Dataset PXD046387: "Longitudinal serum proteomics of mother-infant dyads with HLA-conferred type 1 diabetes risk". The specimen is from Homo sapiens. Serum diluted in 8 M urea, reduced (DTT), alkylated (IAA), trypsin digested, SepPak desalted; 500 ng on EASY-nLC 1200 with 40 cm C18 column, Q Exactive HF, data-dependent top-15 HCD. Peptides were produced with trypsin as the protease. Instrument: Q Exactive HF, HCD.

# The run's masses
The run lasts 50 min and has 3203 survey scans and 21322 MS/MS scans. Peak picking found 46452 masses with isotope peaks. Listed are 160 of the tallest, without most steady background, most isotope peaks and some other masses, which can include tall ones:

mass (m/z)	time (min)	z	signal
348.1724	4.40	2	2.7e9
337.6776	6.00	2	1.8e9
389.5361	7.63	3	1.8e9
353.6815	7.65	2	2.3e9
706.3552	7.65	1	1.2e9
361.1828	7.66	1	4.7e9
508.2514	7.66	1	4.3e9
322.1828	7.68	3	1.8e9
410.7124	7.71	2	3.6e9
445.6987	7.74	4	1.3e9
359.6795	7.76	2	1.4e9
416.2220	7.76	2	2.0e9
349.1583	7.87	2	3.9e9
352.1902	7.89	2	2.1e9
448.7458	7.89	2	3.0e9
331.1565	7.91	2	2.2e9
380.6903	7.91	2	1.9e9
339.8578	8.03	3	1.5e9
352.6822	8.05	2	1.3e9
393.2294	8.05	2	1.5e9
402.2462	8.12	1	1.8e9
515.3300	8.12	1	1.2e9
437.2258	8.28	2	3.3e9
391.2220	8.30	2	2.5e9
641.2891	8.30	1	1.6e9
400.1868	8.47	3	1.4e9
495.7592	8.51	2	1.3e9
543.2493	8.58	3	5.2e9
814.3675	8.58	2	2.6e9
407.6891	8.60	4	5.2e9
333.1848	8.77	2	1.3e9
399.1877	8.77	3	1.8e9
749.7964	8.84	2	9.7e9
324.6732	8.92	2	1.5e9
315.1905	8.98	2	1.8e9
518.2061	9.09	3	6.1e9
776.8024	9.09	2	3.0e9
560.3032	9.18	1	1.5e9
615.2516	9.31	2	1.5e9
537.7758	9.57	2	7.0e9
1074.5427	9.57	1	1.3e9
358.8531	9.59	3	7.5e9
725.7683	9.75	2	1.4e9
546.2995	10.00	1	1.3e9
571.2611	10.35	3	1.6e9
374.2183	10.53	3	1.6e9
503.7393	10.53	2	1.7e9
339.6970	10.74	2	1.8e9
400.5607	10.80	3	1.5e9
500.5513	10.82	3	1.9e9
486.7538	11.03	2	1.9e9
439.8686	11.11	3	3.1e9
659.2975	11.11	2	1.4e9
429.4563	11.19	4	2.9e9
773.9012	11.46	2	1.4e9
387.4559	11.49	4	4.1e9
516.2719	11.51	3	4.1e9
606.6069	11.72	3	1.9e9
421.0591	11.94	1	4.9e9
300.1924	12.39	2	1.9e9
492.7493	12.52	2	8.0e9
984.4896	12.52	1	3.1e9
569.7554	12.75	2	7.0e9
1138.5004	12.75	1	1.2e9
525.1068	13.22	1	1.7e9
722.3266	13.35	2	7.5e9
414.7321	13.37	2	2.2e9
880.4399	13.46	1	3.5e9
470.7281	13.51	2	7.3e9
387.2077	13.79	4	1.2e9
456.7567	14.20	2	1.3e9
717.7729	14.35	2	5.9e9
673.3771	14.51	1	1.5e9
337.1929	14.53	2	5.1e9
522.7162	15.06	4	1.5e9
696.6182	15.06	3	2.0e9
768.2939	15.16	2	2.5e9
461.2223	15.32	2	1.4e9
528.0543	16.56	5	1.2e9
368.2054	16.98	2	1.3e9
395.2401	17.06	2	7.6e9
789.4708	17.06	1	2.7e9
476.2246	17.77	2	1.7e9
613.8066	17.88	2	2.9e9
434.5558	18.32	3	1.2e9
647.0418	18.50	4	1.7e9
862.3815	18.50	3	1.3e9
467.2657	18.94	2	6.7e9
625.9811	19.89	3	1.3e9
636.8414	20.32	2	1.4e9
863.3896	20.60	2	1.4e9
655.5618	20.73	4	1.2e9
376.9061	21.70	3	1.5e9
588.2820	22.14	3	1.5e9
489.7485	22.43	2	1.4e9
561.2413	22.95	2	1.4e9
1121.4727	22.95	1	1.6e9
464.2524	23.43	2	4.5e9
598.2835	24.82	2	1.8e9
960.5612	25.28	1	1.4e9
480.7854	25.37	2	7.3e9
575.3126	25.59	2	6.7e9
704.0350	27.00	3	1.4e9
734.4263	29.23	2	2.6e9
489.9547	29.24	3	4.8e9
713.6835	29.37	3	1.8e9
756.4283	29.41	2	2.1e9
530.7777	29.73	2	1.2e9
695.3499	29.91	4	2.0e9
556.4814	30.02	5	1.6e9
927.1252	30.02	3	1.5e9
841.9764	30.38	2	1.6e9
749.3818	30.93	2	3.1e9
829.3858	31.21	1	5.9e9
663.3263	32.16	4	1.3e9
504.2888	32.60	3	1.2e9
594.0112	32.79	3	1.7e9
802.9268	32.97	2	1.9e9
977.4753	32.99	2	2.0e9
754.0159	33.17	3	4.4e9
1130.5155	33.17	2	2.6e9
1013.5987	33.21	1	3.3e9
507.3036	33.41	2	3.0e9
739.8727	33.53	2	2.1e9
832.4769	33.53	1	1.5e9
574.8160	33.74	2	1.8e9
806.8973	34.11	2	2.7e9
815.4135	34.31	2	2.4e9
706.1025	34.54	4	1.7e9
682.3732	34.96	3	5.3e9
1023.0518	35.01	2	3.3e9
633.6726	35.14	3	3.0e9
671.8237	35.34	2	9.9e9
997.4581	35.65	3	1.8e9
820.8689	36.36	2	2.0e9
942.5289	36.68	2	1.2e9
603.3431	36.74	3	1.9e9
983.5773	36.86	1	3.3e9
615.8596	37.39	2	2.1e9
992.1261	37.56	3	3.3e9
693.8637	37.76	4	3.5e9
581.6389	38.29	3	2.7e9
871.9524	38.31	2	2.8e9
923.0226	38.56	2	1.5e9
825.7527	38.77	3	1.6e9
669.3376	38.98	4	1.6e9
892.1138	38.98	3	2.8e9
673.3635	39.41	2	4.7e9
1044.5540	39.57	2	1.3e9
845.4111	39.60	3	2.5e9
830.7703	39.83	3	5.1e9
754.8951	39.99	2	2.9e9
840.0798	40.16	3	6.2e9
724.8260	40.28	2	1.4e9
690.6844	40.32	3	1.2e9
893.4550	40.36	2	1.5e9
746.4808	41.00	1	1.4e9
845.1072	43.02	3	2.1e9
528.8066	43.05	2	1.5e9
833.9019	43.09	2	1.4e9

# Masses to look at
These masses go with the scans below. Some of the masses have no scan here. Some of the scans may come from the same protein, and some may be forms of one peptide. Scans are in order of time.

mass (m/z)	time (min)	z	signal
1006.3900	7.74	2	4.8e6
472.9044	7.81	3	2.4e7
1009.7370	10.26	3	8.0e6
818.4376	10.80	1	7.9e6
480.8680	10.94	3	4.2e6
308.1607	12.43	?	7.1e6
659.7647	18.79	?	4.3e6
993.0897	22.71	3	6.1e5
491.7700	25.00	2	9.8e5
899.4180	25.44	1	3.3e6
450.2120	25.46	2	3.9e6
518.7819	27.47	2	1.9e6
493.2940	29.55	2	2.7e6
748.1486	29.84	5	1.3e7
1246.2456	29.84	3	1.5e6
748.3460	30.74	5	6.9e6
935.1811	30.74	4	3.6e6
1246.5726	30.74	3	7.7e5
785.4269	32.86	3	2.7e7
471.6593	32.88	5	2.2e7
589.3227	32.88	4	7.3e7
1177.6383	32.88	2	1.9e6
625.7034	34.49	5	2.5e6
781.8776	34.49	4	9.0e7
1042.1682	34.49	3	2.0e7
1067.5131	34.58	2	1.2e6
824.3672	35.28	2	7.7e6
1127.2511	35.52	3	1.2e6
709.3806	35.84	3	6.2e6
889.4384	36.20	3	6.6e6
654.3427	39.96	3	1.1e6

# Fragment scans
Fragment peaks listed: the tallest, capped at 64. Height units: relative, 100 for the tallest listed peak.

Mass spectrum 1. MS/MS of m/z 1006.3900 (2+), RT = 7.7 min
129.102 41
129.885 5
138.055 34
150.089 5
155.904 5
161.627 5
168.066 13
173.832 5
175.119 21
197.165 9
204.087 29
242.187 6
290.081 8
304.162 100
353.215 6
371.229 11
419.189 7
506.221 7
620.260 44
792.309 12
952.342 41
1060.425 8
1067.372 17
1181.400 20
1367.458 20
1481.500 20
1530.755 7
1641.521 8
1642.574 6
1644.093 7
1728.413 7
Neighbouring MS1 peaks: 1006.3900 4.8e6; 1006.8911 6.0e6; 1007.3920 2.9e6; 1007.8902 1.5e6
Hits:
#1 KLEC[Carbamidomethyl]NGENDC[Carbamidomethyl]GDNSDER [very strong, 99%]
Source protein: Complement component C6 (C6, P13671)
Peak identities: 175.119 -> y1, 242.187 -> b2, 290.081 -> internal EC[Carbamidomethyl], 304.162 -> y2, 353.215 -> b3-H2O, 371.229 -> b3, 419.189 -> y3, 506.221 -> y4, 620.260 -> y5, 792.309 -> y7, 952.342 -> y8, 1060.425 -> b9, 1067.372 -> y9, 1181.400 -> y10, 1367.458 -> y12, 1481.500 -> y13, 1641.521 -> y14

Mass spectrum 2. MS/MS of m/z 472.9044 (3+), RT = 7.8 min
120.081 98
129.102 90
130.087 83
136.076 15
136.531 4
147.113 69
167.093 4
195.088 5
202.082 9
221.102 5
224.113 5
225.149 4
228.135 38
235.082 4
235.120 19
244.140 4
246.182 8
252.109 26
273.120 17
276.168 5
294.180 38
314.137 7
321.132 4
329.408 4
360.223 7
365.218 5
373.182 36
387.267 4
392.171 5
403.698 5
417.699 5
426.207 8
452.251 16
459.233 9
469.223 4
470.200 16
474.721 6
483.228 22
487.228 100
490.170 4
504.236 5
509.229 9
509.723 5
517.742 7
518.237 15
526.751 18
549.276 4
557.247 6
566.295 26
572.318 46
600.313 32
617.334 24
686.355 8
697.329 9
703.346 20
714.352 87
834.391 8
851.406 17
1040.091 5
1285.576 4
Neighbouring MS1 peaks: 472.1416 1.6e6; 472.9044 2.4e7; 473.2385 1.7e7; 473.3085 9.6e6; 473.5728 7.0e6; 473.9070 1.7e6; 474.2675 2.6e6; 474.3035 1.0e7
Hits:
#1 RSENINHNSAFK [very strong, 99%]
Source protein: Complement component C6 (C6, P13671)
Peak identities: 120.081 -> imm. F, 129.102 -> y1-H2O, 130.087 -> y1-NH3, 147.113 -> y1, 202.082 -> internal NS, 224.113 -> internal NH-CO, 228.135 -> internal NI, 244.140 -> b2, 252.109 -> internal NH, 273.120 -> internal NSA, 276.168 -> y2-H2O, 294.180 -> y2, 365.218 -> y3, 373.182 -> b3, 417.699 -> b7-NH3++, 426.207 -> b7++, 452.251 -> y4, 459.233 -> a4, 469.223 -> b4-H2O, 470.200 -> b4-NH3, 474.721 -> b8-NH3++, 483.228 -> b8++, 487.228 -> b4, 517.742 -> b9-H2O++, 518.237 -> b9-NH3++, 526.751 -> b9++, 549.276 -> y5-NH3, 566.295 -> y5, 572.318 -> a5, 600.313 -> b5, 686.355 -> a6, 697.329 -> b6-NH3, 703.346 -> y6, 714.352 -> b6, 834.391 -> b7-NH3, 851.406 -> b7

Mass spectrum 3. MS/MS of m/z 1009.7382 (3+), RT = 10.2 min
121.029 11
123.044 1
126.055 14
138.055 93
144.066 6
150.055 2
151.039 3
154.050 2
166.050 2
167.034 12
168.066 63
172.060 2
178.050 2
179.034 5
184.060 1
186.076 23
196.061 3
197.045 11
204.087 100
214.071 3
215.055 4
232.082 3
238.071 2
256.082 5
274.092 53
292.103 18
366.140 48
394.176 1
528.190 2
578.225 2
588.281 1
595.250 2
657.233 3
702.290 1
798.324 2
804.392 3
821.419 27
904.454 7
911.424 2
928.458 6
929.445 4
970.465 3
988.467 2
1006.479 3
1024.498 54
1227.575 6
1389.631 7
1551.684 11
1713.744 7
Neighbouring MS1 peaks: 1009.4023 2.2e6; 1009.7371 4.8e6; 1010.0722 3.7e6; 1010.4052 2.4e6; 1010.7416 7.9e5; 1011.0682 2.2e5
Hits:
#1 LISN[Glycan:HexNAc4Hex5NeuAc2]C[Carbamidomethyl]SK with an M+1 precursor [strong, 90%]
Source protein: Complement factor I (CFI, P05156) (or a close relative)
Peak identities: 138.055 -> HexNAc fragment oxonium, 144.066 -> HexNAc fragment oxonium, 168.066 -> HexNAc-2H2O oxonium, 186.076 -> HexNAc-H2O oxonium, 204.087 -> HexNAc oxonium, 274.092 -> NeuAc-H2O oxonium, 292.103 -> NeuAc oxonium, 366.140 -> HexHexNAc oxonium, 394.176 -> y3, 528.190 -> Hex2HexNAc oxonium, 578.225 -> y5-NH3, 588.281 -> b5, 595.250 -> y5, 657.233 -> HexHexNAcNeuAc oxonium, 821.419 -> Y0, 1024.498 -> Y1, 1227.575 -> Y2, 1389.631 -> Y3, 1551.684 -> Y4, 1713.744 -> Y5

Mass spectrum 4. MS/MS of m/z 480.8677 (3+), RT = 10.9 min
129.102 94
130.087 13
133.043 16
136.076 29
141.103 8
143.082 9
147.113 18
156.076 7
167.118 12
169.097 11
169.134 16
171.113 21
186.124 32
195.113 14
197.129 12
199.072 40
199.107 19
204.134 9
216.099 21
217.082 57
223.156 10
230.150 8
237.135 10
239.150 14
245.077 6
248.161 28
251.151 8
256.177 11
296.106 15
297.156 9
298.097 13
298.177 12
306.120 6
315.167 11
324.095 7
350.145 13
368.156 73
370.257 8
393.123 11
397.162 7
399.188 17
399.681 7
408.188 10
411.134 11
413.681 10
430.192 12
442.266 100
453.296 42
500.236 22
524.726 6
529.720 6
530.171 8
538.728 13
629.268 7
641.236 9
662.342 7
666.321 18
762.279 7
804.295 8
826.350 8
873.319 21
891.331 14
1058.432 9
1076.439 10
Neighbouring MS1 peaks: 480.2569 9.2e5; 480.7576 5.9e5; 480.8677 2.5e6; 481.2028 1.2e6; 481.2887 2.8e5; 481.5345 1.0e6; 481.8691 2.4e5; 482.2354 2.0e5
Hits:
#1 GKEDVHC[Carbamidomethyl]YSMQS [very strong, 99%]
Source protein: Insulin-like growth factor-binding protein 3 (IGFBP3, P17936)
Peak identities: 133.043 -> imm. C(cam), 136.076 -> imm. Y, 169.097 -> b2-NH3, 186.124 -> b2, 216.099 -> y2-H2O, 217.082 -> y2-NH3, 297.156 -> b3-H2O, 315.167 -> b3, 393.123 -> internal C[Carbamidomethyl]YS-H2O, 397.162 -> internal VHC[Carbamidomethyl], 411.134 -> internal C[Carbamidomethyl]YS, 413.681 -> b7++, 430.192 -> b4, 529.720 -> b9-H2O++, 538.728 -> b9++, 666.321 -> b6, 826.350 -> b7, 1058.432 -> b9-H2O, 1076.439 -> b9

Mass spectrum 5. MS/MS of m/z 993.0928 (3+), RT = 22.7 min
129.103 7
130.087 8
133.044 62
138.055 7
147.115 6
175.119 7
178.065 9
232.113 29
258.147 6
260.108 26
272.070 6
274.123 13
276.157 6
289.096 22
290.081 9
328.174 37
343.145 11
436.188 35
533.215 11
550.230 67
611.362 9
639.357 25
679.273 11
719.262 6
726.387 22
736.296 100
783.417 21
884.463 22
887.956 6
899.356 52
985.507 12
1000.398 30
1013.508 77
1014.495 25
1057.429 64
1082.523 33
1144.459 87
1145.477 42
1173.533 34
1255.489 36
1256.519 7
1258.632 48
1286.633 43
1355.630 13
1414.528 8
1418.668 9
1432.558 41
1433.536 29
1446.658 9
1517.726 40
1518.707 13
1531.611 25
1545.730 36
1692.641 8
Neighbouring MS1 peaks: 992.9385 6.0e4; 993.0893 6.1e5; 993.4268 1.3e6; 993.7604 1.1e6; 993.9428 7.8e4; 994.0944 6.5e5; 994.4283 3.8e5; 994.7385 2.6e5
Hits:
#1 NGRPTLSGTEC[Carbamidomethyl]LC[Carbamidomethyl]VC[Carbamidomethyl]QSGTYGENC[Carbamidomethyl]EK [very strong, 99%]
Source protein: Complement component C6 (C6, P13671)
Peak identities: 129.103 -> y1-H2O, 130.087 -> y1-NH3, 133.044 -> imm. C(cam), 147.115 -> y1, 232.113 -> internal C[Carbamidomethyl]V-CO, 258.147 -> y2-H2O, 260.108 -> internal C[Carbamidomethyl]V, 272.070 -> internal EC[Carbamidomethyl]-H2O, 274.123 -> internal C[Carbamidomethyl]L, 276.157 -> y2, 289.096 -> internal C[Carbamidomethyl]Q, 290.081 -> internal EC[Carbamidomethyl], 328.174 -> b3, 436.188 -> y3, 550.230 -> y4, 611.362 -> a6, 639.357 -> b6, 679.273 -> y5, 719.262 -> y6-NH3, 726.387 -> b7, 736.296 -> y6, 783.417 -> b8, 884.463 -> b9, 899.356 -> y7, 985.507 -> a10, 1000.398 -> y8, 1013.508 -> b10, 1057.429 -> y9, 1144.459 -> y10, 1173.533 -> b11, 1255.489 -> y11-NH3, 1258.632 -> a12, 1286.633 -> b12, 1414.528 -> y12-H2O, 1432.558 -> y12, 1446.658 -> b13, 1517.726 -> a14, 1531.611 -> y13, 1545.730 -> b14

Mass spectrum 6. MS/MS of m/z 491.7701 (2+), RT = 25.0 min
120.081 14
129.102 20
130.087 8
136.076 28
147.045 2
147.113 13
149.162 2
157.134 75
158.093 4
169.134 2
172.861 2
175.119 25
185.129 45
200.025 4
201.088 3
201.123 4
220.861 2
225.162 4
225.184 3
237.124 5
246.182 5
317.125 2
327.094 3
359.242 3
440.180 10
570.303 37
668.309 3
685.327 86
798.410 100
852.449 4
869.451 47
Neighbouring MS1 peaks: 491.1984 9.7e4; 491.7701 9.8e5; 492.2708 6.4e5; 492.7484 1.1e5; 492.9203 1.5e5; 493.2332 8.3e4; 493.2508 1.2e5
Hits:
#1 LALDN[Ammonia-loss]GGLAR [moderate, 70%]
#2 anything else [very weak, 30%]
Source protein: Inter-alpha-trypsin inhibitor heavy chain H4 (ITIH4, Q14624), if the peptide is right
Peak identities: 157.134 -> a2, 158.093 -> y1-NH3, 175.119 -> y1, 185.129 -> b2, 327.094 -> internal DN[Ammonia-loss]GG, 359.242 -> y3, 570.303 -> y6, 668.309 -> y7-NH3, 685.327 -> y7, 798.410 -> y8, 869.451 -> y9

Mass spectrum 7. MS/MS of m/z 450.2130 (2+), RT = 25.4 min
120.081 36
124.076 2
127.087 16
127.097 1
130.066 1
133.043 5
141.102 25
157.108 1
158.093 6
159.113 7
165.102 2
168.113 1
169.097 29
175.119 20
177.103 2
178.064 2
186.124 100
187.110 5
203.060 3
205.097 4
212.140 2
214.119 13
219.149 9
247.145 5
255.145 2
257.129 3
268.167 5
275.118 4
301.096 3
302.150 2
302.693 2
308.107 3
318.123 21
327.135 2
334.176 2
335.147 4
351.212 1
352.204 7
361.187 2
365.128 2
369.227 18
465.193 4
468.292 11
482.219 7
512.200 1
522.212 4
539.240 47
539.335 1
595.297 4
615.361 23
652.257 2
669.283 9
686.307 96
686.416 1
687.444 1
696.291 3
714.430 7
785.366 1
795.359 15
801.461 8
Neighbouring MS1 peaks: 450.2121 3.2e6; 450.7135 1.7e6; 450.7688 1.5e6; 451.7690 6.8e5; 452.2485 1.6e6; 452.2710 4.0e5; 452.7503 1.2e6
Hits:
#1 NVFGFC[Carbamidomethyl]R [very strong, 99%]
Source protein: Histidine-rich glycoprotein (HRG, P04196)
Peak identities: 120.081 -> imm. F, 133.043 -> imm. C(cam), 157.108 -> y1-H2O, 158.093 -> y1-NH3, 175.119 -> y1, 177.103 -> internal FG-CO, 186.124 -> a2, 205.097 -> internal FG, 214.119 -> b2, 219.149 -> internal VF-CO, 247.145 -> internal VF, 308.107 -> internal FC[Carbamidomethyl], 318.123 -> y2-NH3, 335.147 -> y2, 361.187 -> b3, 365.128 -> internal GFC[Carbamidomethyl], 465.193 -> y3-NH3, 482.219 -> y3, 512.200 -> internal FGFC[Carbamidomethyl], 522.212 -> y4-NH3, 539.240 -> y4, 669.283 -> y5-NH3, 686.307 -> y5

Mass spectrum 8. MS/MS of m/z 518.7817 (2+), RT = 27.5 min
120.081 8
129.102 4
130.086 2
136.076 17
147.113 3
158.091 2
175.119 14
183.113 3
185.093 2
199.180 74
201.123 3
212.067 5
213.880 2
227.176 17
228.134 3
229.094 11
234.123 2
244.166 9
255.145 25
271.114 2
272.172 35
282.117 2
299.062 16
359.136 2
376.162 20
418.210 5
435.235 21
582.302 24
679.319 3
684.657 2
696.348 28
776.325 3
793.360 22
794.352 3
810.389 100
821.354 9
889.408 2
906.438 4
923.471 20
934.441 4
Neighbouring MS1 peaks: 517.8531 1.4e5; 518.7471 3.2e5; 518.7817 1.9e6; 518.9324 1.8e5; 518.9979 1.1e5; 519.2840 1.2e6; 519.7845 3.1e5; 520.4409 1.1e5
Hits:
#1 LLNNFYPR [very strong, 99%]
Source protein: Immunoglobulin kappa light chain (P0DOX7) (or a close relative)
Peak identities: 120.081 -> imm. F, 136.076 -> imm. Y, 158.091 -> y1-NH3, 175.119 -> y1, 199.180 -> a2, 227.176 -> b2, 228.134 -> internal LN, 229.094 -> internal NN, 255.145 -> y2-NH3, 272.172 -> y2, 376.162 -> internal NNF, 418.210 -> y3-NH3, 435.235 -> y3, 582.302 -> y4, 679.319 -> y5-NH3, 696.348 -> y5, 793.360 -> y6-NH3, 810.389 -> y6, 923.471 -> y7

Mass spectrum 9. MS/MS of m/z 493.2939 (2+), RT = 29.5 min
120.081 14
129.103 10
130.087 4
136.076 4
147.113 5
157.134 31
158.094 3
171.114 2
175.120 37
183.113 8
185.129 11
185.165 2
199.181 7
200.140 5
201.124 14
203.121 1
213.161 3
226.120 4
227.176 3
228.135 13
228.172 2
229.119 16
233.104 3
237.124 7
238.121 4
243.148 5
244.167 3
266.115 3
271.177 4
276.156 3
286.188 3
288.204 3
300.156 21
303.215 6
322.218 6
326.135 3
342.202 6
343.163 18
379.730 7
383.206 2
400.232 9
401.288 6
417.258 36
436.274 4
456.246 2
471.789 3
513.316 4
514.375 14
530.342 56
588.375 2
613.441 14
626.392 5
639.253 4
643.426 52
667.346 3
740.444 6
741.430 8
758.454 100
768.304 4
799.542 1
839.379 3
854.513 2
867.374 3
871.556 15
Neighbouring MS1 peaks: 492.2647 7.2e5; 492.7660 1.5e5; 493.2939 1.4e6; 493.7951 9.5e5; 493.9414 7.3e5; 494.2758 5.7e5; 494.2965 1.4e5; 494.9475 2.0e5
Hits:
#1 [Carbamyl]-ALDLINKR [strong, 85%]
#2 anything else [very weak, 15%]
Source protein: Histidine-rich glycoprotein (HRG, P04196)
Peak identities: 158.094 -> y1-NH3, 175.120 -> y1, 199.181 -> internal LI-CO, 200.140 -> a2, 201.124 -> internal LD-CO, 227.176 -> internal LI, 228.135 -> b2, 229.119 -> internal LD, 243.148 -> internal NK, 286.188 -> y2-NH3, 303.215 -> y2, 322.218 -> y5++, 342.202 -> internal LDL, 343.163 -> b3, 379.730 -> y6++, 400.232 -> y3-NH3, 417.258 -> y3, 436.274 -> y7++, 456.246 -> b4, 513.316 -> y4-NH3, 530.342 -> y4, 643.426 -> y5, 740.444 -> y6-H2O, 741.430 -> y6-NH3, 758.454 -> y6, 854.513 -> y7-NH3

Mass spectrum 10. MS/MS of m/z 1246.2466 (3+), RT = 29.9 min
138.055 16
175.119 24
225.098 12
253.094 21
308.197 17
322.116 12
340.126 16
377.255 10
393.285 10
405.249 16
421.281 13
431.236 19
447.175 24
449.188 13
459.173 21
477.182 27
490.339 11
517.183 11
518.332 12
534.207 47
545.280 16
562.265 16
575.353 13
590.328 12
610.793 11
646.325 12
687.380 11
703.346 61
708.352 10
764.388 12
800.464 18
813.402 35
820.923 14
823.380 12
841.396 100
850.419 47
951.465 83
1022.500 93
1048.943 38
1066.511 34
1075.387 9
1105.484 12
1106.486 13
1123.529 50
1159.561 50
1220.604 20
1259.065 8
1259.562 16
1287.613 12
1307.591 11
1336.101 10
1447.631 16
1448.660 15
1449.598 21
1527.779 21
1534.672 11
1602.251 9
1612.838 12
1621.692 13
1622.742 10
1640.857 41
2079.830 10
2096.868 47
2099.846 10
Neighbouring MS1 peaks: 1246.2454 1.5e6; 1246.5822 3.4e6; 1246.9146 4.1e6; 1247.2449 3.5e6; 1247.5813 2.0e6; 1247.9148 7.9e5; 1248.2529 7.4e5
Hits:
#1 DHSHGPPLPQGPPPLLPMSC[Carbamidomethyl]SSC[Carbamidomethyl]QHATFGTNGAQR [very strong, 99%]
Source protein: Histidine-rich glycoprotein (HRG, P04196)
Peak identities: 175.119 -> y1, 225.098 -> a2, 253.094 -> b2, 308.197 -> internal PPL, 322.116 -> b3-H2O, 340.126 -> b3, 405.249 -> internal PPLP, 421.281 -> internal PPLL, 431.236 -> y4, 449.188 -> a4, 459.173 -> b4-H2O, 477.182 -> b4, 518.332 -> internal PPPLL, 534.207 -> b5, 545.280 -> y5, 562.265 -> b11++, 590.328 -> internal PPLPQG, 610.793 -> b12++, 646.325 -> y6, 703.346 -> y7, 764.388 -> b15++, 813.402 -> a8, 820.923 -> b16++, 823.380 -> b8-H2O, 841.396 -> b8, 850.419 -> y8, 951.465 -> y9, 1022.500 -> y10, 1048.943 -> y19++, 1066.511 -> b10, 1105.484 -> y20++, 1106.486 -> b11-NH3, 1123.529 -> b11, 1159.561 -> y11, 1220.604 -> b12, 1259.065 -> y23++, 1259.562 -> y23++ isotope, 1287.613 -> y12, 1307.591 -> y24++, 1336.101 -> y25++, 1447.631 -> y13, 1448.660 -> y27++, 1527.779 -> b15, 1534.672 -> y14, 1602.251 -> y30++, 1621.692 -> y15, 1640.857 -> b16, 2079.830 -> y19-NH3, 2096.868 -> y19

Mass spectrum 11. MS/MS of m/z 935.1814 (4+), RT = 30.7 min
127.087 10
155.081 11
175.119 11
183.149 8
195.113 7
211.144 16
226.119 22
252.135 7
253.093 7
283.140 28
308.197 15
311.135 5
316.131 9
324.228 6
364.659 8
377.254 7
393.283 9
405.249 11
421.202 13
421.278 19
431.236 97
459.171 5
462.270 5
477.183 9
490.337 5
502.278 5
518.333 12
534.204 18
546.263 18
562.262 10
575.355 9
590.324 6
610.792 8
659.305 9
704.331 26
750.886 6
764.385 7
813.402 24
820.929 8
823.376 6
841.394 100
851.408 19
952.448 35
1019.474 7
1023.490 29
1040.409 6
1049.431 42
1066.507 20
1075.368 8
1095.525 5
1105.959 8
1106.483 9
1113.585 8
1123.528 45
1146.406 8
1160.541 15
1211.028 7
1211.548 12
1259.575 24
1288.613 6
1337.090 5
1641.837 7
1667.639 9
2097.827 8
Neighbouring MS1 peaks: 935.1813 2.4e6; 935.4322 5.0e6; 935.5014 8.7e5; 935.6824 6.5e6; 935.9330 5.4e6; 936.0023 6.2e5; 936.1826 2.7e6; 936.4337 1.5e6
Relative to scan 10, this peptide measures about 0.98 Da heavier. Recurring here: scan 10's b10, b11, b11++, b12++, b15++, b16++, y1 and y4. Shifted by that mass: that scan's y5 to 546.263, y7 to 704.331, y8 to 851.408, y9 to 952.448, y10 to 1023.490.
Hits:
#1 DHSHGPPLPQGPPPLLPMSC[Carbamidomethyl]SSC[Carbamidomethyl]QHATFGTN[Deamidated]GAQR [very strong, 98%]
Source protein: Histidine-rich glycoprotein (HRG, P04196)
Peak identities: 127.087 -> internal GP-CO, 155.081 -> internal GP, 175.119 -> y1, 183.149 -> internal PL-CO, 195.113 -> internal PP, 211.144 -> internal PL, 226.119 -> internal PQ, 252.135 -> internal GPP, 253.093 -> b2, 283.140 -> internal PQG, 308.197 -> internal PPL, 316.131 -> b6++, 324.228 -> internal PLL, 364.659 -> b7++, 405.249 -> internal PPLP, 421.202 -> b8++, 421.278 -> internal PPLL, 431.236 -> y4, 459.171 -> b4-H2O, 477.183 -> b4, 518.333 -> internal PPPLL, 534.204 -> b5, 546.263 -> y5, 562.262 -> b11++, 610.792 -> b12++, 704.331 -> y7, 764.385 -> b15++, 813.402 -> a8, 820.929 -> b16++, 823.376 -> b8-H2O, 841.394 -> b8, 851.408 -> y8, 952.448 -> y9, 1023.490 -> y10, 1040.409 -> y19-H2O++, 1049.431 -> y19++, 1066.507 -> b10, 1095.525 -> a11, 1105.959 -> y20++, 1123.528 -> b11, 1160.541 -> y11, 1211.028 -> y22++, 1259.575 -> y23++, 1288.613 -> y12, 2097.827 -> y19

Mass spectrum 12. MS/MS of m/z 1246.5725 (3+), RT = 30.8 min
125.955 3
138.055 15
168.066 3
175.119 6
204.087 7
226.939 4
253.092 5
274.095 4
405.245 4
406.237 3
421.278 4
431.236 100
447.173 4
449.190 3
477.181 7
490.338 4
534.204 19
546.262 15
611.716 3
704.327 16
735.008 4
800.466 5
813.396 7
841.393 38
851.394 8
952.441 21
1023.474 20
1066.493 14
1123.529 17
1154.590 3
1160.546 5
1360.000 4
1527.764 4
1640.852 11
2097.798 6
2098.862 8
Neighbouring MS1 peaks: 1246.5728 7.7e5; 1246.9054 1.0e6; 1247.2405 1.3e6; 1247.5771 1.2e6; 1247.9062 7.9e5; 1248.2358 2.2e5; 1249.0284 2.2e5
The same neutral mass as scan 11, at another charge and at about the same time. The peaks in common include scan 11's y1, y4, y5, y7, y8, y9, y10 and y11.
Hits:
#1 DHSHGPPLPQGPPPLLPMSC[Carbamidomethyl]SSC[Carbamidomethyl]QHATFGTN[Deamidated]GAQR [strong, 90%]
Source protein: Histidine-rich glycoprotein (HRG, P04196)
Peak identities: 175.119 -> y1, 253.092 -> b2, 405.245 -> internal PPLP, 421.278 -> internal PPLL, 431.236 -> y4, 449.190 -> a4, 477.181 -> b4, 534.204 -> b5, 546.262 -> y5, 704.327 -> y7, 813.396 -> a8, 841.393 -> b8, 851.394 -> y8, 952.441 -> y9, 1023.474 -> y10, 1066.493 -> b10, 1123.529 -> b11, 1160.546 -> y11, 1527.764 -> b15, 1640.852 -> b16

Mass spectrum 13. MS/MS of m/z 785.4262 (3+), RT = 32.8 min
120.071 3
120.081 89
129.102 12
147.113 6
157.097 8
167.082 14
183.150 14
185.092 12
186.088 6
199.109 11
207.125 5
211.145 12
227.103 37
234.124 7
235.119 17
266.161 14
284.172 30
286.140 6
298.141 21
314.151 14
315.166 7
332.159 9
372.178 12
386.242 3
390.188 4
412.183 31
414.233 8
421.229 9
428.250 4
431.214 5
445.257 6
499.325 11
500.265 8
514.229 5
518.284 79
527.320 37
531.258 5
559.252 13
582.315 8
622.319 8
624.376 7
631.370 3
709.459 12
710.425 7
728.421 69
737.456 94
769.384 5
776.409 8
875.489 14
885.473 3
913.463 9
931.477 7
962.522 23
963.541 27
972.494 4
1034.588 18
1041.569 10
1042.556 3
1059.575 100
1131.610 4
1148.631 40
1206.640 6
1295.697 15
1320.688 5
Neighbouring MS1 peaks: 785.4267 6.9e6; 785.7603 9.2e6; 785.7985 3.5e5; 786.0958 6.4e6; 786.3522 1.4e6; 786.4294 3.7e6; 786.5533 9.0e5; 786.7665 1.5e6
Hits:
#1 KGEVLPLPEANFPSFPLPHHK [very strong, 99%]
Source protein: Histidine-rich glycoprotein (HRG, P04196)
Peak identities: 120.081 -> imm. F, 129.102 -> y1-H2O, 147.113 -> y1, 157.097 -> internal PS-CO, 167.082 -> internal PS-H2O, 183.150 -> internal LP-CO, 185.092 -> internal PS, 186.088 -> internal AN, 199.109 -> b4-NH3++, 207.125 -> internal PH-CO, 211.145 -> internal LP, 227.103 -> internal PE, 235.119 -> internal PH, 266.161 -> y2-H2O, 284.172 -> y2, 286.140 -> internal GEV, 298.141 -> b3-NH3, 314.151 -> internal FPS-H2O, 315.166 -> b3, 332.159 -> internal FPS, 372.178 -> internal PHH, 386.242 -> a4, 412.183 -> internal PEAN, 414.233 -> b4, 421.229 -> y3, 445.257 -> internal PLPH, 499.325 -> a5, 518.284 -> y4, 527.320 -> b5, 559.252 -> internal PEANF, 582.315 -> internal PLPHH, 622.319 -> internal PLPEAN, 624.376 -> b6, 631.370 -> y5, 709.459 -> a7, 728.421 -> y6, 737.456 -> b7, 875.489 -> y7, 962.522 -> y8, 1034.588 -> b10, 1041.569 -> y9-H2O, 1042.556 -> y9-NH3, 1059.575 -> y9, 1131.610 -> b11-NH3, 1148.631 -> b11, 1206.640 -> y10, 1295.697 -> b12, 1320.688 -> y11

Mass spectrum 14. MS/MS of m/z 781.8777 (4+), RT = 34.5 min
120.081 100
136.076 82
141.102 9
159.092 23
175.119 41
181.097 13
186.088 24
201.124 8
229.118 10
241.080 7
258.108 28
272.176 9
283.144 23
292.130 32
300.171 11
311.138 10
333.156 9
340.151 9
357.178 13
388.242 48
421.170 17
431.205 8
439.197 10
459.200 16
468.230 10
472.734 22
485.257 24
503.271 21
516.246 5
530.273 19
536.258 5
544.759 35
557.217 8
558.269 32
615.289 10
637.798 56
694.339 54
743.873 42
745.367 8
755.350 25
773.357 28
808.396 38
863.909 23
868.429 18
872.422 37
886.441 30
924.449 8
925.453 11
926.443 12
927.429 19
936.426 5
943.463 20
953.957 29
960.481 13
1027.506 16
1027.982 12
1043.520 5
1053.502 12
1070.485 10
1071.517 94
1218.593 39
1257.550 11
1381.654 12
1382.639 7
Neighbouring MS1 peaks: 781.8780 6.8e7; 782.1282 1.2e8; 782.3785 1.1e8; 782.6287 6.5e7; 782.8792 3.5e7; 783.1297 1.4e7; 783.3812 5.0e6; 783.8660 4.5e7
Hits:
#1 FSSHVGGTLGQFYQEVLWGSPAASDDGRR [very strong, 99%]
Source protein: Inter-alpha-trypsin inhibitor heavy chain H4 (ITIH4, Q14624)
Peak identities: 120.081 -> imm. F, 136.076 -> imm. Y, 159.092 -> imm. W, 175.119 -> y1, 186.088 -> internal GQ, 201.124 -> internal EV-CO, 229.118 -> internal EV, 258.108 -> internal QE, 272.176 -> internal LW-CO, 283.144 -> internal FY-CO, 292.130 -> internal YQ, 300.171 -> internal LW, 311.138 -> internal FY, 333.156 -> internal GQF, 357.178 -> internal QEV, 388.242 -> y3, 421.170 -> internal YQE, 431.205 -> a4, 439.197 -> internal QFY, 459.200 -> b4, 472.734 -> y9++, 485.257 -> y4-H2O, 503.271 -> y4, 516.246 -> y10++, 530.273 -> a5, 544.759 -> y11++, 557.217 -> internal PAASDD, 558.269 -> b5, 615.289 -> b6, 637.798 -> y12++, 694.339 -> y13++, 743.873 -> y14++, 745.367 -> a8, 773.357 -> b8, 808.396 -> y15++, 863.909 -> y16-NH3++, 868.429 -> b9-H2O, 872.422 -> y16++, 886.441 -> b9, 925.453 -> b10-H2O, 926.443 -> y9-H2O, 927.429 -> y9-NH3, 943.463 -> b10, 953.957 -> y17++, 1053.502 -> b11-H2O, 1071.517 -> b11, 1218.593 -> b12, 1257.550 -> y12-NH3, 1381.654 -> b13

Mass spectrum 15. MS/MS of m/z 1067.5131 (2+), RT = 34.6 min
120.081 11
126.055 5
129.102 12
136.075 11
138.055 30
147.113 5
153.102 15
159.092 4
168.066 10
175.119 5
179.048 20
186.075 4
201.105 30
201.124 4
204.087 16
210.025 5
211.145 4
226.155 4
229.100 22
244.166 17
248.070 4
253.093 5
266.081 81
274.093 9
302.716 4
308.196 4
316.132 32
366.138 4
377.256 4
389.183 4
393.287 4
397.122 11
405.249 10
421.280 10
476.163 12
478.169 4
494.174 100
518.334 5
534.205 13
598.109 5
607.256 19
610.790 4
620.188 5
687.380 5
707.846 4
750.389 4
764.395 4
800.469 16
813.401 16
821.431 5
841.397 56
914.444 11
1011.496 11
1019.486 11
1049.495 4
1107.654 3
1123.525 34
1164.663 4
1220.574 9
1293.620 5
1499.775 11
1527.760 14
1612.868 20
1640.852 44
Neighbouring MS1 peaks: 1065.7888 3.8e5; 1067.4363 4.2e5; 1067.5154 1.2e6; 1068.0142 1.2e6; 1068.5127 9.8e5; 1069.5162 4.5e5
Against scan 10, this peptide measures about 1602.71 Da lighter. Shared peaks include scan 10's b2, b5, b8, b11, b12++, b15, b15++ and b16. Moved by the same mass: that scan's y19 to 494.174 (y4 here).
Hits:
#1 DHSHGPPLPQGPPPLLPMSC[Carbamidomethyl] [very strong, 99%]
Source protein: Histidine-rich glycoprotein (HRG, P04196)
Peak identities: 179.048 -> y1, 201.105 -> internal PM-CO, 211.145 -> internal PL, 229.100 -> internal PM, 248.070 -> y2-H2O, 253.093 -> b2, 266.081 -> y2, 308.196 -> internal PPL, 316.132 -> internal PMS, 397.122 -> y3, 405.249 -> internal PPLP, 421.280 -> internal PPLL, 476.163 -> y4-H2O, 494.174 -> y4, 518.334 -> internal PPPLL, 534.205 -> b5, 607.256 -> y5, 610.790 -> b12++, 707.846 -> b14++, 764.395 -> b15++, 813.401 -> a8, 841.397 -> b8, 914.444 -> y8, 1011.496 -> y9, 1123.525 -> b11, 1220.574 -> b12, 1293.620 -> y12, 1499.775 -> a15, 1527.760 -> b15, 1612.868 -> a16, 1640.852 -> b16

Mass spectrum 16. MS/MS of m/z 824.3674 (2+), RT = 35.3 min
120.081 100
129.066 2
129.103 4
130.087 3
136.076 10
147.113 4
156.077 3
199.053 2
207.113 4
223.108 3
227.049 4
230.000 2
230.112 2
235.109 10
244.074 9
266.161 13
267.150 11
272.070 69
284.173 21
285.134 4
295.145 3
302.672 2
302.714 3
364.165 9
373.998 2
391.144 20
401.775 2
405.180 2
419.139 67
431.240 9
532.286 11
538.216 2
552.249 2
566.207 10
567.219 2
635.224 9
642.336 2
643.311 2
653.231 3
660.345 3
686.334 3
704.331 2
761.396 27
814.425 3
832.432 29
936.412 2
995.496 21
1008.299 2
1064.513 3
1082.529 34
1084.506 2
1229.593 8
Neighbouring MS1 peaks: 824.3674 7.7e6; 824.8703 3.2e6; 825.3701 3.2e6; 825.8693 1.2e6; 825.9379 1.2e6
Hits:
#1 C[Carbamidomethyl]Q[Ammonia-loss]FFSYATQTFHK [moderate, 75%]
#2 anything else [very weak, 25%]
Source protein: Plasma kallikrein (KLKB1, P03952), if the peptide is right
Peak identities: 120.081 -> imm. F, 129.103 -> y1-H2O, 130.087 -> y1-NH3, 136.076 -> imm. Y, 147.113 -> y1, 207.113 -> internal FS-CO, 230.112 -> internal TQ, 235.109 -> internal FS, 244.074 -> a2, 266.161 -> y2-H2O, 267.150 -> internal FF-CO, 272.070 -> b2, 284.173 -> y2, 285.134 -> internal FH, 295.145 -> internal FF, 391.144 -> a3, 419.139 -> b3, 431.240 -> y3, 532.286 -> y4, 538.216 -> a4, 566.207 -> b4, 635.224 -> b5-H2O, 642.336 -> y5-H2O, 653.231 -> b5, 660.345 -> y5, 761.396 -> y6, 814.425 -> y7-H2O, 832.432 -> y7, 995.496 -> y8, 1064.513 -> y9-H2O, 1082.529 -> y9, 1229.593 -> y10

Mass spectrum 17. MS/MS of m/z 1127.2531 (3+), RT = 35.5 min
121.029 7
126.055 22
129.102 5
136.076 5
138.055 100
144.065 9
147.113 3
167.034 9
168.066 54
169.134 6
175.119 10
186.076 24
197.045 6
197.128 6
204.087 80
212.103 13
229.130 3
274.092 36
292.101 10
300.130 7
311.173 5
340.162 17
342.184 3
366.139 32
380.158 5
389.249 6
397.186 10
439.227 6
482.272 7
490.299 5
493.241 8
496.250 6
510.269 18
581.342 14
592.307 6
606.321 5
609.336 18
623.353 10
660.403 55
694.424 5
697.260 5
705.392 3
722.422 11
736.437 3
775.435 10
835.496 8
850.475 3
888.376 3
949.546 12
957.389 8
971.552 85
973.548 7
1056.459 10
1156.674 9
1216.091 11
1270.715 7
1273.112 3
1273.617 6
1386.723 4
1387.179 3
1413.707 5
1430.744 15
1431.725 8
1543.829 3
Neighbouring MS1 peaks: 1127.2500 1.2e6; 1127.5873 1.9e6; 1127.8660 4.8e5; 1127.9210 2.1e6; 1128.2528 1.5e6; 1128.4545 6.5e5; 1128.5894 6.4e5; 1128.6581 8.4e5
Hits:
#1 VPNQGIIINPMLSDETNIC[Carbamidomethyl]NGKPVDGLTTLR [very strong, 99%]
Source protein: Proteoglycan 4 (PRG4, Q92954)
Peak identities: 169.134 -> a2, 175.119 -> y1, 197.128 -> b2, 300.130 -> internal NQG, 311.173 -> b3, 340.162 -> internal PNQ, 342.184 -> internal PML, 389.249 -> y3, 397.186 -> internal PNQG, 439.227 -> b4, 490.299 -> y4, 496.250 -> b5, 510.269 -> internal PNQGI, 581.342 -> a6, 592.307 -> b6-NH3, 609.336 -> b6, 623.353 -> internal PNQGII, 660.403 -> y6, 694.424 -> a7, 705.392 -> b7-NH3, 722.422 -> b7, 775.435 -> y7, 835.496 -> b8, 949.546 -> b9, 971.552 -> y9, 1156.674 -> y11, 1216.091 -> y22++, 1270.715 -> y12, 1273.112 -> y23++, 1273.617 -> y23++ isotope, 1413.707 -> y13-NH3, 1430.744 -> y13, 1543.829 -> y14

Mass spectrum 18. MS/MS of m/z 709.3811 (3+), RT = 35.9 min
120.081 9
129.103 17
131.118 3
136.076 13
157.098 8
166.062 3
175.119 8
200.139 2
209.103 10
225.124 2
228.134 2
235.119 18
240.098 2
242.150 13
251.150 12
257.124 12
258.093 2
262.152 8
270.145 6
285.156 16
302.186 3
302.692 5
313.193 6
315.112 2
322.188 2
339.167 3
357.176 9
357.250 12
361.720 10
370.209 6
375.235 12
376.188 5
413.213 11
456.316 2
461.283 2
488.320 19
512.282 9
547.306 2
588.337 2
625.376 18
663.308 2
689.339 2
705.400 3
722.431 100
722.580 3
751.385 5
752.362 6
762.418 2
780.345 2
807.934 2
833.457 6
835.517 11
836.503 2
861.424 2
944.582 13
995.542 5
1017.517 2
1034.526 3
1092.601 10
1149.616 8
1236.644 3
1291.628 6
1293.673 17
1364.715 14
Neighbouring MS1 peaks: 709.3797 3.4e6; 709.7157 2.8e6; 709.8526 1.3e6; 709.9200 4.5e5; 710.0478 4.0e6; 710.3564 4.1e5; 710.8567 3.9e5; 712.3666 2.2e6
Hits:
#1 [Carbamyl]-LQQVLHAGSGPC[Carbamidomethyl]LPHLLSR [strong, 85%]
#2 anything else [very weak, 15%]
Source protein: Alpha-2-antiplasmin (SERPINF2, P08697)
Peak identities: 129.103 -> a1, 157.098 -> b1, 175.119 -> y1, 200.139 -> internal QV-CO, 209.103 -> internal HA, 228.134 -> internal QV, 235.119 -> internal PH, 251.150 -> internal LH, 257.124 -> internal QQ, 258.093 -> internal PC[Carbamidomethyl], 262.152 -> y2, 285.156 -> b2, 313.193 -> y5++, 315.112 -> internal GPC[Carbamidomethyl], 322.188 -> internal LHA, 361.720 -> y6++, 375.235 -> y3, 413.213 -> b3, 488.320 -> y4, 512.282 -> b4, 625.376 -> b5, 705.400 -> y6-NH3, 722.431 -> y6, 751.385 -> b14++, 762.418 -> b6, 807.934 -> y15++, 833.457 -> b7, 835.517 -> y7, 995.542 -> y8, 1017.517 -> b10-NH3, 1034.526 -> b10, 1092.601 -> y9, 1149.616 -> y10, 1236.644 -> y11, 1291.628 -> b12, 1293.673 -> y12, 1364.715 -> y13

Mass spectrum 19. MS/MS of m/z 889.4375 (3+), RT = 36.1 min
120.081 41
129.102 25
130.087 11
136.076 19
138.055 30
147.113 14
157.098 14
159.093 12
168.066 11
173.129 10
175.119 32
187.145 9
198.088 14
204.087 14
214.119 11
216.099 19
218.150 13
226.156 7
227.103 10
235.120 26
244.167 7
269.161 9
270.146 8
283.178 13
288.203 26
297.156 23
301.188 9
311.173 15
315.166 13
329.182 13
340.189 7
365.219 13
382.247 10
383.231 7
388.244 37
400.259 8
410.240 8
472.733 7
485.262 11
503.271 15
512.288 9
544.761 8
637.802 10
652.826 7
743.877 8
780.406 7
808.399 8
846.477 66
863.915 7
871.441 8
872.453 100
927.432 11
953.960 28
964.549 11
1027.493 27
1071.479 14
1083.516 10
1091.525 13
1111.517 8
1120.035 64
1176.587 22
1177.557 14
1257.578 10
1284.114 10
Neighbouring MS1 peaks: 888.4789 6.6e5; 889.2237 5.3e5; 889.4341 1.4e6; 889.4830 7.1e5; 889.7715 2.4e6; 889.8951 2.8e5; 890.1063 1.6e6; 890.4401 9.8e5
Compared with scan 14, the neutral mass is about 458.19 Da lighter. Shared peaks include that scan's y3, y4, y9++, y11++, y12++, y14++, y15++ and y17++. Shifted by that mass: that scan's b6 to 157.098 (b2 here), b8 to 315.166 (b4 here).
Hits:
#1 VGGTLGQFYQEVLWGSPAASDDGRR [very strong, 99%]
Source protein: Inter-alpha-trypsin inhibitor heavy chain H4 (ITIH4, Q14624)
Peak identities: 120.081 -> imm. F, 129.102 -> a2, 136.076 -> imm. Y, 157.098 -> b2, 159.093 -> imm. W, 175.119 -> y1, 198.088 -> internal GGT-H2O, 214.119 -> b3, 216.099 -> internal GGT, 297.156 -> b4-H2O, 315.166 -> b4, 329.182 -> internal GGTL, 388.244 -> y3, 410.240 -> b5-H2O, 472.733 -> y9++, 485.262 -> y4-H2O, 503.271 -> y4, 544.761 -> y11++, 637.802 -> y12++, 743.877 -> y14++, 808.399 -> y15++, 863.915 -> y16-NH3++, 927.432 -> y9-NH3, 953.960 -> y17++, 1027.493 -> y18++, 1071.479 -> y11-NH3, 1091.525 -> y19++, 1111.517 -> y20-NH3++, 1120.035 -> y20++, 1176.587 -> y21++, 1284.114 -> y24++

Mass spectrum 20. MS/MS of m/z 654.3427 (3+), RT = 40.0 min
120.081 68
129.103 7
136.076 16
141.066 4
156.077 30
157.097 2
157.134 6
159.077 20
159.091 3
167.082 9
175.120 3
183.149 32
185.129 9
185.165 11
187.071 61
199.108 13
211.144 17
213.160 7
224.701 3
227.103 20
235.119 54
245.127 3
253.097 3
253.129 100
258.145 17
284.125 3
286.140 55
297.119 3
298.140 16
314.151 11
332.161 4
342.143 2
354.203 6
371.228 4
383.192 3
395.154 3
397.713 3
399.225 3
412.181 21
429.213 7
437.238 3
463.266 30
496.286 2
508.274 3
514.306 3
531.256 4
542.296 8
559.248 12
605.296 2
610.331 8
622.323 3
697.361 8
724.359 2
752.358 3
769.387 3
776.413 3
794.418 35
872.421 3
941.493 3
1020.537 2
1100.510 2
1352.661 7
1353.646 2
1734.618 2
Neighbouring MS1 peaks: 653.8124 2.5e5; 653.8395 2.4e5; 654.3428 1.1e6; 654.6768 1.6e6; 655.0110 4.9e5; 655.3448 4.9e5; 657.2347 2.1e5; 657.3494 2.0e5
Hits:
#1 GEVLPLPEANFPSFPLPH [very strong, 99%]
Source protein: Histidine-rich glycoprotein (HRG, P04196)
Peak identities: 120.081 -> imm. F, 156.077 -> y1, 159.077 -> a2, 183.149 -> internal LP-CO, 185.165 -> internal VL-CO, 187.071 -> b2, 199.108 -> internal PE-CO, 211.144 -> internal LP, 213.160 -> internal VL, 227.103 -> internal PE, 235.119 -> y2-H2O, 245.127 -> internal FP, 253.129 -> y2, 258.145 -> a3, 286.140 -> b3, 298.140 -> internal PEA, 314.151 -> internal FPS-H2O, 332.161 -> internal FPS, 371.228 -> a4, 397.713 -> y7++, 399.225 -> b4, 412.181 -> internal PEAN, 429.213 -> internal PSFP, 437.238 -> internal PLPE, 463.266 -> y4, 508.274 -> internal PLPEA, 542.296 -> internal PSFPL, 559.248 -> internal PEANF, 610.331 -> y5, 622.323 -> internal PLPEAN, 697.361 -> y6, 776.413 -> y7-H2O, 794.418 -> y7, 941.493 -> y8, 1020.537 -> b10, 1352.661 -> y12

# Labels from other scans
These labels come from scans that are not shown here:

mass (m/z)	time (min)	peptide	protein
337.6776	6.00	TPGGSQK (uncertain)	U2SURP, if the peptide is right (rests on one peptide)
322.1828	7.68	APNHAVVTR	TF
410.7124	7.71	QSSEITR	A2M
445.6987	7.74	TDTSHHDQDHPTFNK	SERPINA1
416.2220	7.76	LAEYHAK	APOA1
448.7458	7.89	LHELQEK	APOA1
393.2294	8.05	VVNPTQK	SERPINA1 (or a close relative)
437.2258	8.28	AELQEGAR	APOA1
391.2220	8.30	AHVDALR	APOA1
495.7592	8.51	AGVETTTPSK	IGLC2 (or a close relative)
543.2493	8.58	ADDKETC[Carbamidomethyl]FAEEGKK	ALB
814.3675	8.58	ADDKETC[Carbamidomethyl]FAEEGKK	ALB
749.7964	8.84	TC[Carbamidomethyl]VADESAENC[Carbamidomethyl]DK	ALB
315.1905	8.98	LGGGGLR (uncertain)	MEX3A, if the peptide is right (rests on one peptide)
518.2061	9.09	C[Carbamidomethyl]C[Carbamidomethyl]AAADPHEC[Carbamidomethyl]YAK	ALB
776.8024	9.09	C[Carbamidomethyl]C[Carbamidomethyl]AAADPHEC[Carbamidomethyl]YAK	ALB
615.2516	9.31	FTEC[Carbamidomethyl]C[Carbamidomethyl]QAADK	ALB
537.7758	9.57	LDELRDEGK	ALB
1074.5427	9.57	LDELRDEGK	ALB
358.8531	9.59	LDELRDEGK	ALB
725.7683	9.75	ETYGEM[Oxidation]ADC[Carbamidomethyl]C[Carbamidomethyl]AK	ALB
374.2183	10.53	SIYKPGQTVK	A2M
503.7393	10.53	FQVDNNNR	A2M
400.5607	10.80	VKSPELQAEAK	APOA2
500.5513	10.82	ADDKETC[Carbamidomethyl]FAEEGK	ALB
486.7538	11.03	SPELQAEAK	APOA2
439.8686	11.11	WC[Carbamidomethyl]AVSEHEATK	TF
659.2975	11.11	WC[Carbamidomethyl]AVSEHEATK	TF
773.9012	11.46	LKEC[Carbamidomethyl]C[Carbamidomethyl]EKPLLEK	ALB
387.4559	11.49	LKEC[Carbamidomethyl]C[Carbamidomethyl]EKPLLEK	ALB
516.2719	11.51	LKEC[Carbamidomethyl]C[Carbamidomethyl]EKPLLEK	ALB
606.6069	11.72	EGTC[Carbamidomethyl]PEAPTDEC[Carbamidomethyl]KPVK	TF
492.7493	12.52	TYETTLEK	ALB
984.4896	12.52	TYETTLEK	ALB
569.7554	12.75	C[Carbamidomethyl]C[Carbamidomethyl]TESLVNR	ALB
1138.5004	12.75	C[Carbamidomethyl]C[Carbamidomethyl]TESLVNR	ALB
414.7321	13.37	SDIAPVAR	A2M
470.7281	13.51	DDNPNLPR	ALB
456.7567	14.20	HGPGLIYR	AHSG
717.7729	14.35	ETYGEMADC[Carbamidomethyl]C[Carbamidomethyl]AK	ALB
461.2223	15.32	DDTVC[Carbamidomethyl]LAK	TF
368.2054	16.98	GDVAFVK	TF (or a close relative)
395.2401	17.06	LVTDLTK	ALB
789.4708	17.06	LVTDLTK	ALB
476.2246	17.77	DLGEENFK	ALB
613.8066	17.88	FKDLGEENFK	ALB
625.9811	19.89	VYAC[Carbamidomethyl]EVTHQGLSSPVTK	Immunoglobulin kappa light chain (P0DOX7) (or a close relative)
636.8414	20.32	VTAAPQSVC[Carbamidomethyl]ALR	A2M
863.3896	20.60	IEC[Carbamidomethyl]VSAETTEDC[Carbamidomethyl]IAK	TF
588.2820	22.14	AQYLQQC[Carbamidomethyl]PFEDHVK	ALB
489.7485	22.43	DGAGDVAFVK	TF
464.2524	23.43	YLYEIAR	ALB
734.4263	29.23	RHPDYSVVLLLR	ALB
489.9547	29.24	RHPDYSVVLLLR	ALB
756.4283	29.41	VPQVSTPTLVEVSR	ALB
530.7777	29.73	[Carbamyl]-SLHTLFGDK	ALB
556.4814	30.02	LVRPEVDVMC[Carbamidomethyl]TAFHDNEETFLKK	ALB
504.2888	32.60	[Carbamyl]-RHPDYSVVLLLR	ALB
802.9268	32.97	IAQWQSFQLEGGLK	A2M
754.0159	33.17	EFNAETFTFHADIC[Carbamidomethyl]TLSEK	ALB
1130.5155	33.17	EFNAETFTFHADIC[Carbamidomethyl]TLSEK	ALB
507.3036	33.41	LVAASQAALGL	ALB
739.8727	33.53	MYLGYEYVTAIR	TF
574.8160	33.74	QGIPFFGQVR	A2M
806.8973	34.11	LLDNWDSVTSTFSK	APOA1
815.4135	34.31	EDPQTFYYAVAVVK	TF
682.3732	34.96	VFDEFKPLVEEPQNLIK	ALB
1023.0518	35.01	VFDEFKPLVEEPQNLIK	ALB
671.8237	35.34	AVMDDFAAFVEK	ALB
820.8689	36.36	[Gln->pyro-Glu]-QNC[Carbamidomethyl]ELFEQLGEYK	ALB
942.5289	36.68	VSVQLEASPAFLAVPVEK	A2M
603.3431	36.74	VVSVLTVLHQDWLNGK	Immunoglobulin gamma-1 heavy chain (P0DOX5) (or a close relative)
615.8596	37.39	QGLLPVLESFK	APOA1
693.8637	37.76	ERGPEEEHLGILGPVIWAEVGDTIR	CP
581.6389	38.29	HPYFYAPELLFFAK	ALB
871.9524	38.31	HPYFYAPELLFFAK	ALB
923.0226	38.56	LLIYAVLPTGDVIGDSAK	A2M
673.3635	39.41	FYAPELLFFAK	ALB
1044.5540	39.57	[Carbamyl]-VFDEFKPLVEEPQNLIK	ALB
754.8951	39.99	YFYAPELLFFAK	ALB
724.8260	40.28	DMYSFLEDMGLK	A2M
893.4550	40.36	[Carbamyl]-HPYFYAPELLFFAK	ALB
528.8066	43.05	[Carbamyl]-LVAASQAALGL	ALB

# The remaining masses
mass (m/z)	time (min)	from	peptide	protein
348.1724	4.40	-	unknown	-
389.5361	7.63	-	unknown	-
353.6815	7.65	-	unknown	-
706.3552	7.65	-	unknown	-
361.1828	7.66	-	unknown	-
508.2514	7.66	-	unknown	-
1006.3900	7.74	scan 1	KLEC[Carbamidomethyl]NGENDC[Carbamidomethyl]GDNSDER	C6
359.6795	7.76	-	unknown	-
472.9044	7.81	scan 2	RSENINHNSAFK	C6
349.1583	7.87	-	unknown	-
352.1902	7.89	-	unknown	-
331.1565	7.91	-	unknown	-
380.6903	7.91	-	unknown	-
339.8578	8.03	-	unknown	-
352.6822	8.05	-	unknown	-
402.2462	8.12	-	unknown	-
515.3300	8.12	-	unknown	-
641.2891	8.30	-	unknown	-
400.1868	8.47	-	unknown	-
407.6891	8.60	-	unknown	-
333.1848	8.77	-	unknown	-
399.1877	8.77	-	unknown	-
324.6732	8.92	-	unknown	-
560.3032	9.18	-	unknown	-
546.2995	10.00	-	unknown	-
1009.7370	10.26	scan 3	LISN[Glycan:HexNAc4Hex5NeuAc2]C[Carbamidomethyl]SK with an M+1 precursor	CFI (or a close relative)
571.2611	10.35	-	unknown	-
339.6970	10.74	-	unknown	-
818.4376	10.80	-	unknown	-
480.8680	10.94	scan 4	GKEDVHC[Carbamidomethyl]YSMQS	IGFBP3
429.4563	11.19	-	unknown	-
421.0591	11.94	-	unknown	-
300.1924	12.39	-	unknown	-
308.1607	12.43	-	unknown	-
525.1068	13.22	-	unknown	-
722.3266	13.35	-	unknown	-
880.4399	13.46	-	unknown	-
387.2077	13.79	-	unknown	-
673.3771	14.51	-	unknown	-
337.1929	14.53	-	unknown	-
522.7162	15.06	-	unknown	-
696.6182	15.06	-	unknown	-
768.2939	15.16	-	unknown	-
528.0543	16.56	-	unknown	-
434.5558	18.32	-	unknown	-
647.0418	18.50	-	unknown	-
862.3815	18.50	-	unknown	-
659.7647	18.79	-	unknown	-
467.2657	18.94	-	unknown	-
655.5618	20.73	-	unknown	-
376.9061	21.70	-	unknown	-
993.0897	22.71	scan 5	NGRPTLSGTEC[Carbamidomethyl]LC[Carbamidomethyl]VC[Carbamidomethyl]QSGTYGENC[Carbamidomethyl]EK	C6
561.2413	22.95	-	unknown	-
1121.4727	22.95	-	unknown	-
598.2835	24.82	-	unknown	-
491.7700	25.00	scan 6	LALDN[Ammonia-loss]GGLAR (uncertain)	ITIH4, if the peptide is right
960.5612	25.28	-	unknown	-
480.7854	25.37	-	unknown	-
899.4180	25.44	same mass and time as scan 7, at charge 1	NVFGFC[Carbamidomethyl]R	HRG
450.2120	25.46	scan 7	NVFGFC[Carbamidomethyl]R	HRG
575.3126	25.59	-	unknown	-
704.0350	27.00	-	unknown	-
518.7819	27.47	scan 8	LLNNFYPR	Immunoglobulin kappa light chain (P0DOX7) (or a close relative)
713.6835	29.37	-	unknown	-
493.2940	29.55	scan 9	[Carbamyl]-ALDLINKR	HRG
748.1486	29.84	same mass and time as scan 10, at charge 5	DHSHGPPLPQGPPPLLPMSC[Carbamidomethyl]SSC[Carbamidomethyl]QHATFGTNGAQR	HRG
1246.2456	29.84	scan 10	DHSHGPPLPQGPPPLLPMSC[Carbamidomethyl]SSC[Carbamidomethyl]QHATFGTNGAQR	HRG
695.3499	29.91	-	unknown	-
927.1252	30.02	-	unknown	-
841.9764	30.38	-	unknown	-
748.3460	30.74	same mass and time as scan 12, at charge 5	DHSHGPPLPQGPPPLLPMSC[Carbamidomethyl]SSC[Carbamidomethyl]QHATFGTN[Deamidated]GAQR	HRG
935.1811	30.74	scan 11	DHSHGPPLPQGPPPLLPMSC[Carbamidomethyl]SSC[Carbamidomethyl]QHATFGTN[Deamidated]GAQR	HRG
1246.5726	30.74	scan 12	DHSHGPPLPQGPPPLLPMSC[Carbamidomethyl]SSC[Carbamidomethyl]QHATFGTN[Deamidated]GAQR	HRG
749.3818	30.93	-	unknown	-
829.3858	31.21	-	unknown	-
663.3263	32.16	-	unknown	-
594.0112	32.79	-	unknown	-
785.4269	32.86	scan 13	KGEVLPLPEANFPSFPLPHHK	HRG
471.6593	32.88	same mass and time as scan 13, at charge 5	KGEVLPLPEANFPSFPLPHHK	HRG
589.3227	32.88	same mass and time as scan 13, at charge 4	KGEVLPLPEANFPSFPLPHHK	HRG
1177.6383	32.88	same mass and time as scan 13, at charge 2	KGEVLPLPEANFPSFPLPHHK	HRG
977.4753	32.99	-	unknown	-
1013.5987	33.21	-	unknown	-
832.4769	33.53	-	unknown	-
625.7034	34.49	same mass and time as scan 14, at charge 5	FSSHVGGTLGQFYQEVLWGSPAASDDGRR	ITIH4
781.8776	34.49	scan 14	FSSHVGGTLGQFYQEVLWGSPAASDDGRR	ITIH4
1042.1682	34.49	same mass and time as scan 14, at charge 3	FSSHVGGTLGQFYQEVLWGSPAASDDGRR	ITIH4
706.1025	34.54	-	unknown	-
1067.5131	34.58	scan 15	DHSHGPPLPQGPPPLLPMSC[Carbamidomethyl]	HRG
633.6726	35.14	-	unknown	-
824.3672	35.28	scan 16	C[Carbamidomethyl]Q[Ammonia-loss]FFSYATQTFHK (uncertain)	KLKB1, if the peptide is right
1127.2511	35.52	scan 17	VPNQGIIINPMLSDETNIC[Carbamidomethyl]NGKPVDGLTTLR	PRG4
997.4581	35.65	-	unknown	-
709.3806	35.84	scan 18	[Carbamyl]-LQQVLHAGSGPC[Carbamidomethyl]LPHLLSR	SERPINF2
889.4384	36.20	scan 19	VGGTLGQFYQEVLWGSPAASDDGRR	ITIH4
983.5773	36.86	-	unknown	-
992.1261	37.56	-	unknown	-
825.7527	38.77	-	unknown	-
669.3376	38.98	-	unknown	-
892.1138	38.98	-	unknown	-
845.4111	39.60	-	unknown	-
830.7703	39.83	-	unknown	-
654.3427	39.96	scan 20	GEVLPLPEANFPSFPLPH	HRG
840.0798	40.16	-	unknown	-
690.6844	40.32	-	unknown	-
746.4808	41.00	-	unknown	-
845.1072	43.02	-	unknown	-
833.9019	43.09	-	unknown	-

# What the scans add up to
- Scans 1, 2 and 5: 3 peptides of Complement component C6 (C6, P13671). These scans cover residues 155-171, 289-300 and 529-554 of its 934 residues.
- Scans 7, 9, 10, 11, 12, 13, 15 and 20: 6 peptides of Histidine-rich glycoprotein (HRG, P04196). These scans cover residues 34-41, 213-219, 305-339 and 466-486 of its 525 residues.
- Scans 14 and 19: 2 peptides of Inter-alpha-trypsin inhibitor heavy chain H4 (ITIH4, Q14624). These scans cover residues 867-895 of its 930 residues. Scan 6 may belong here too.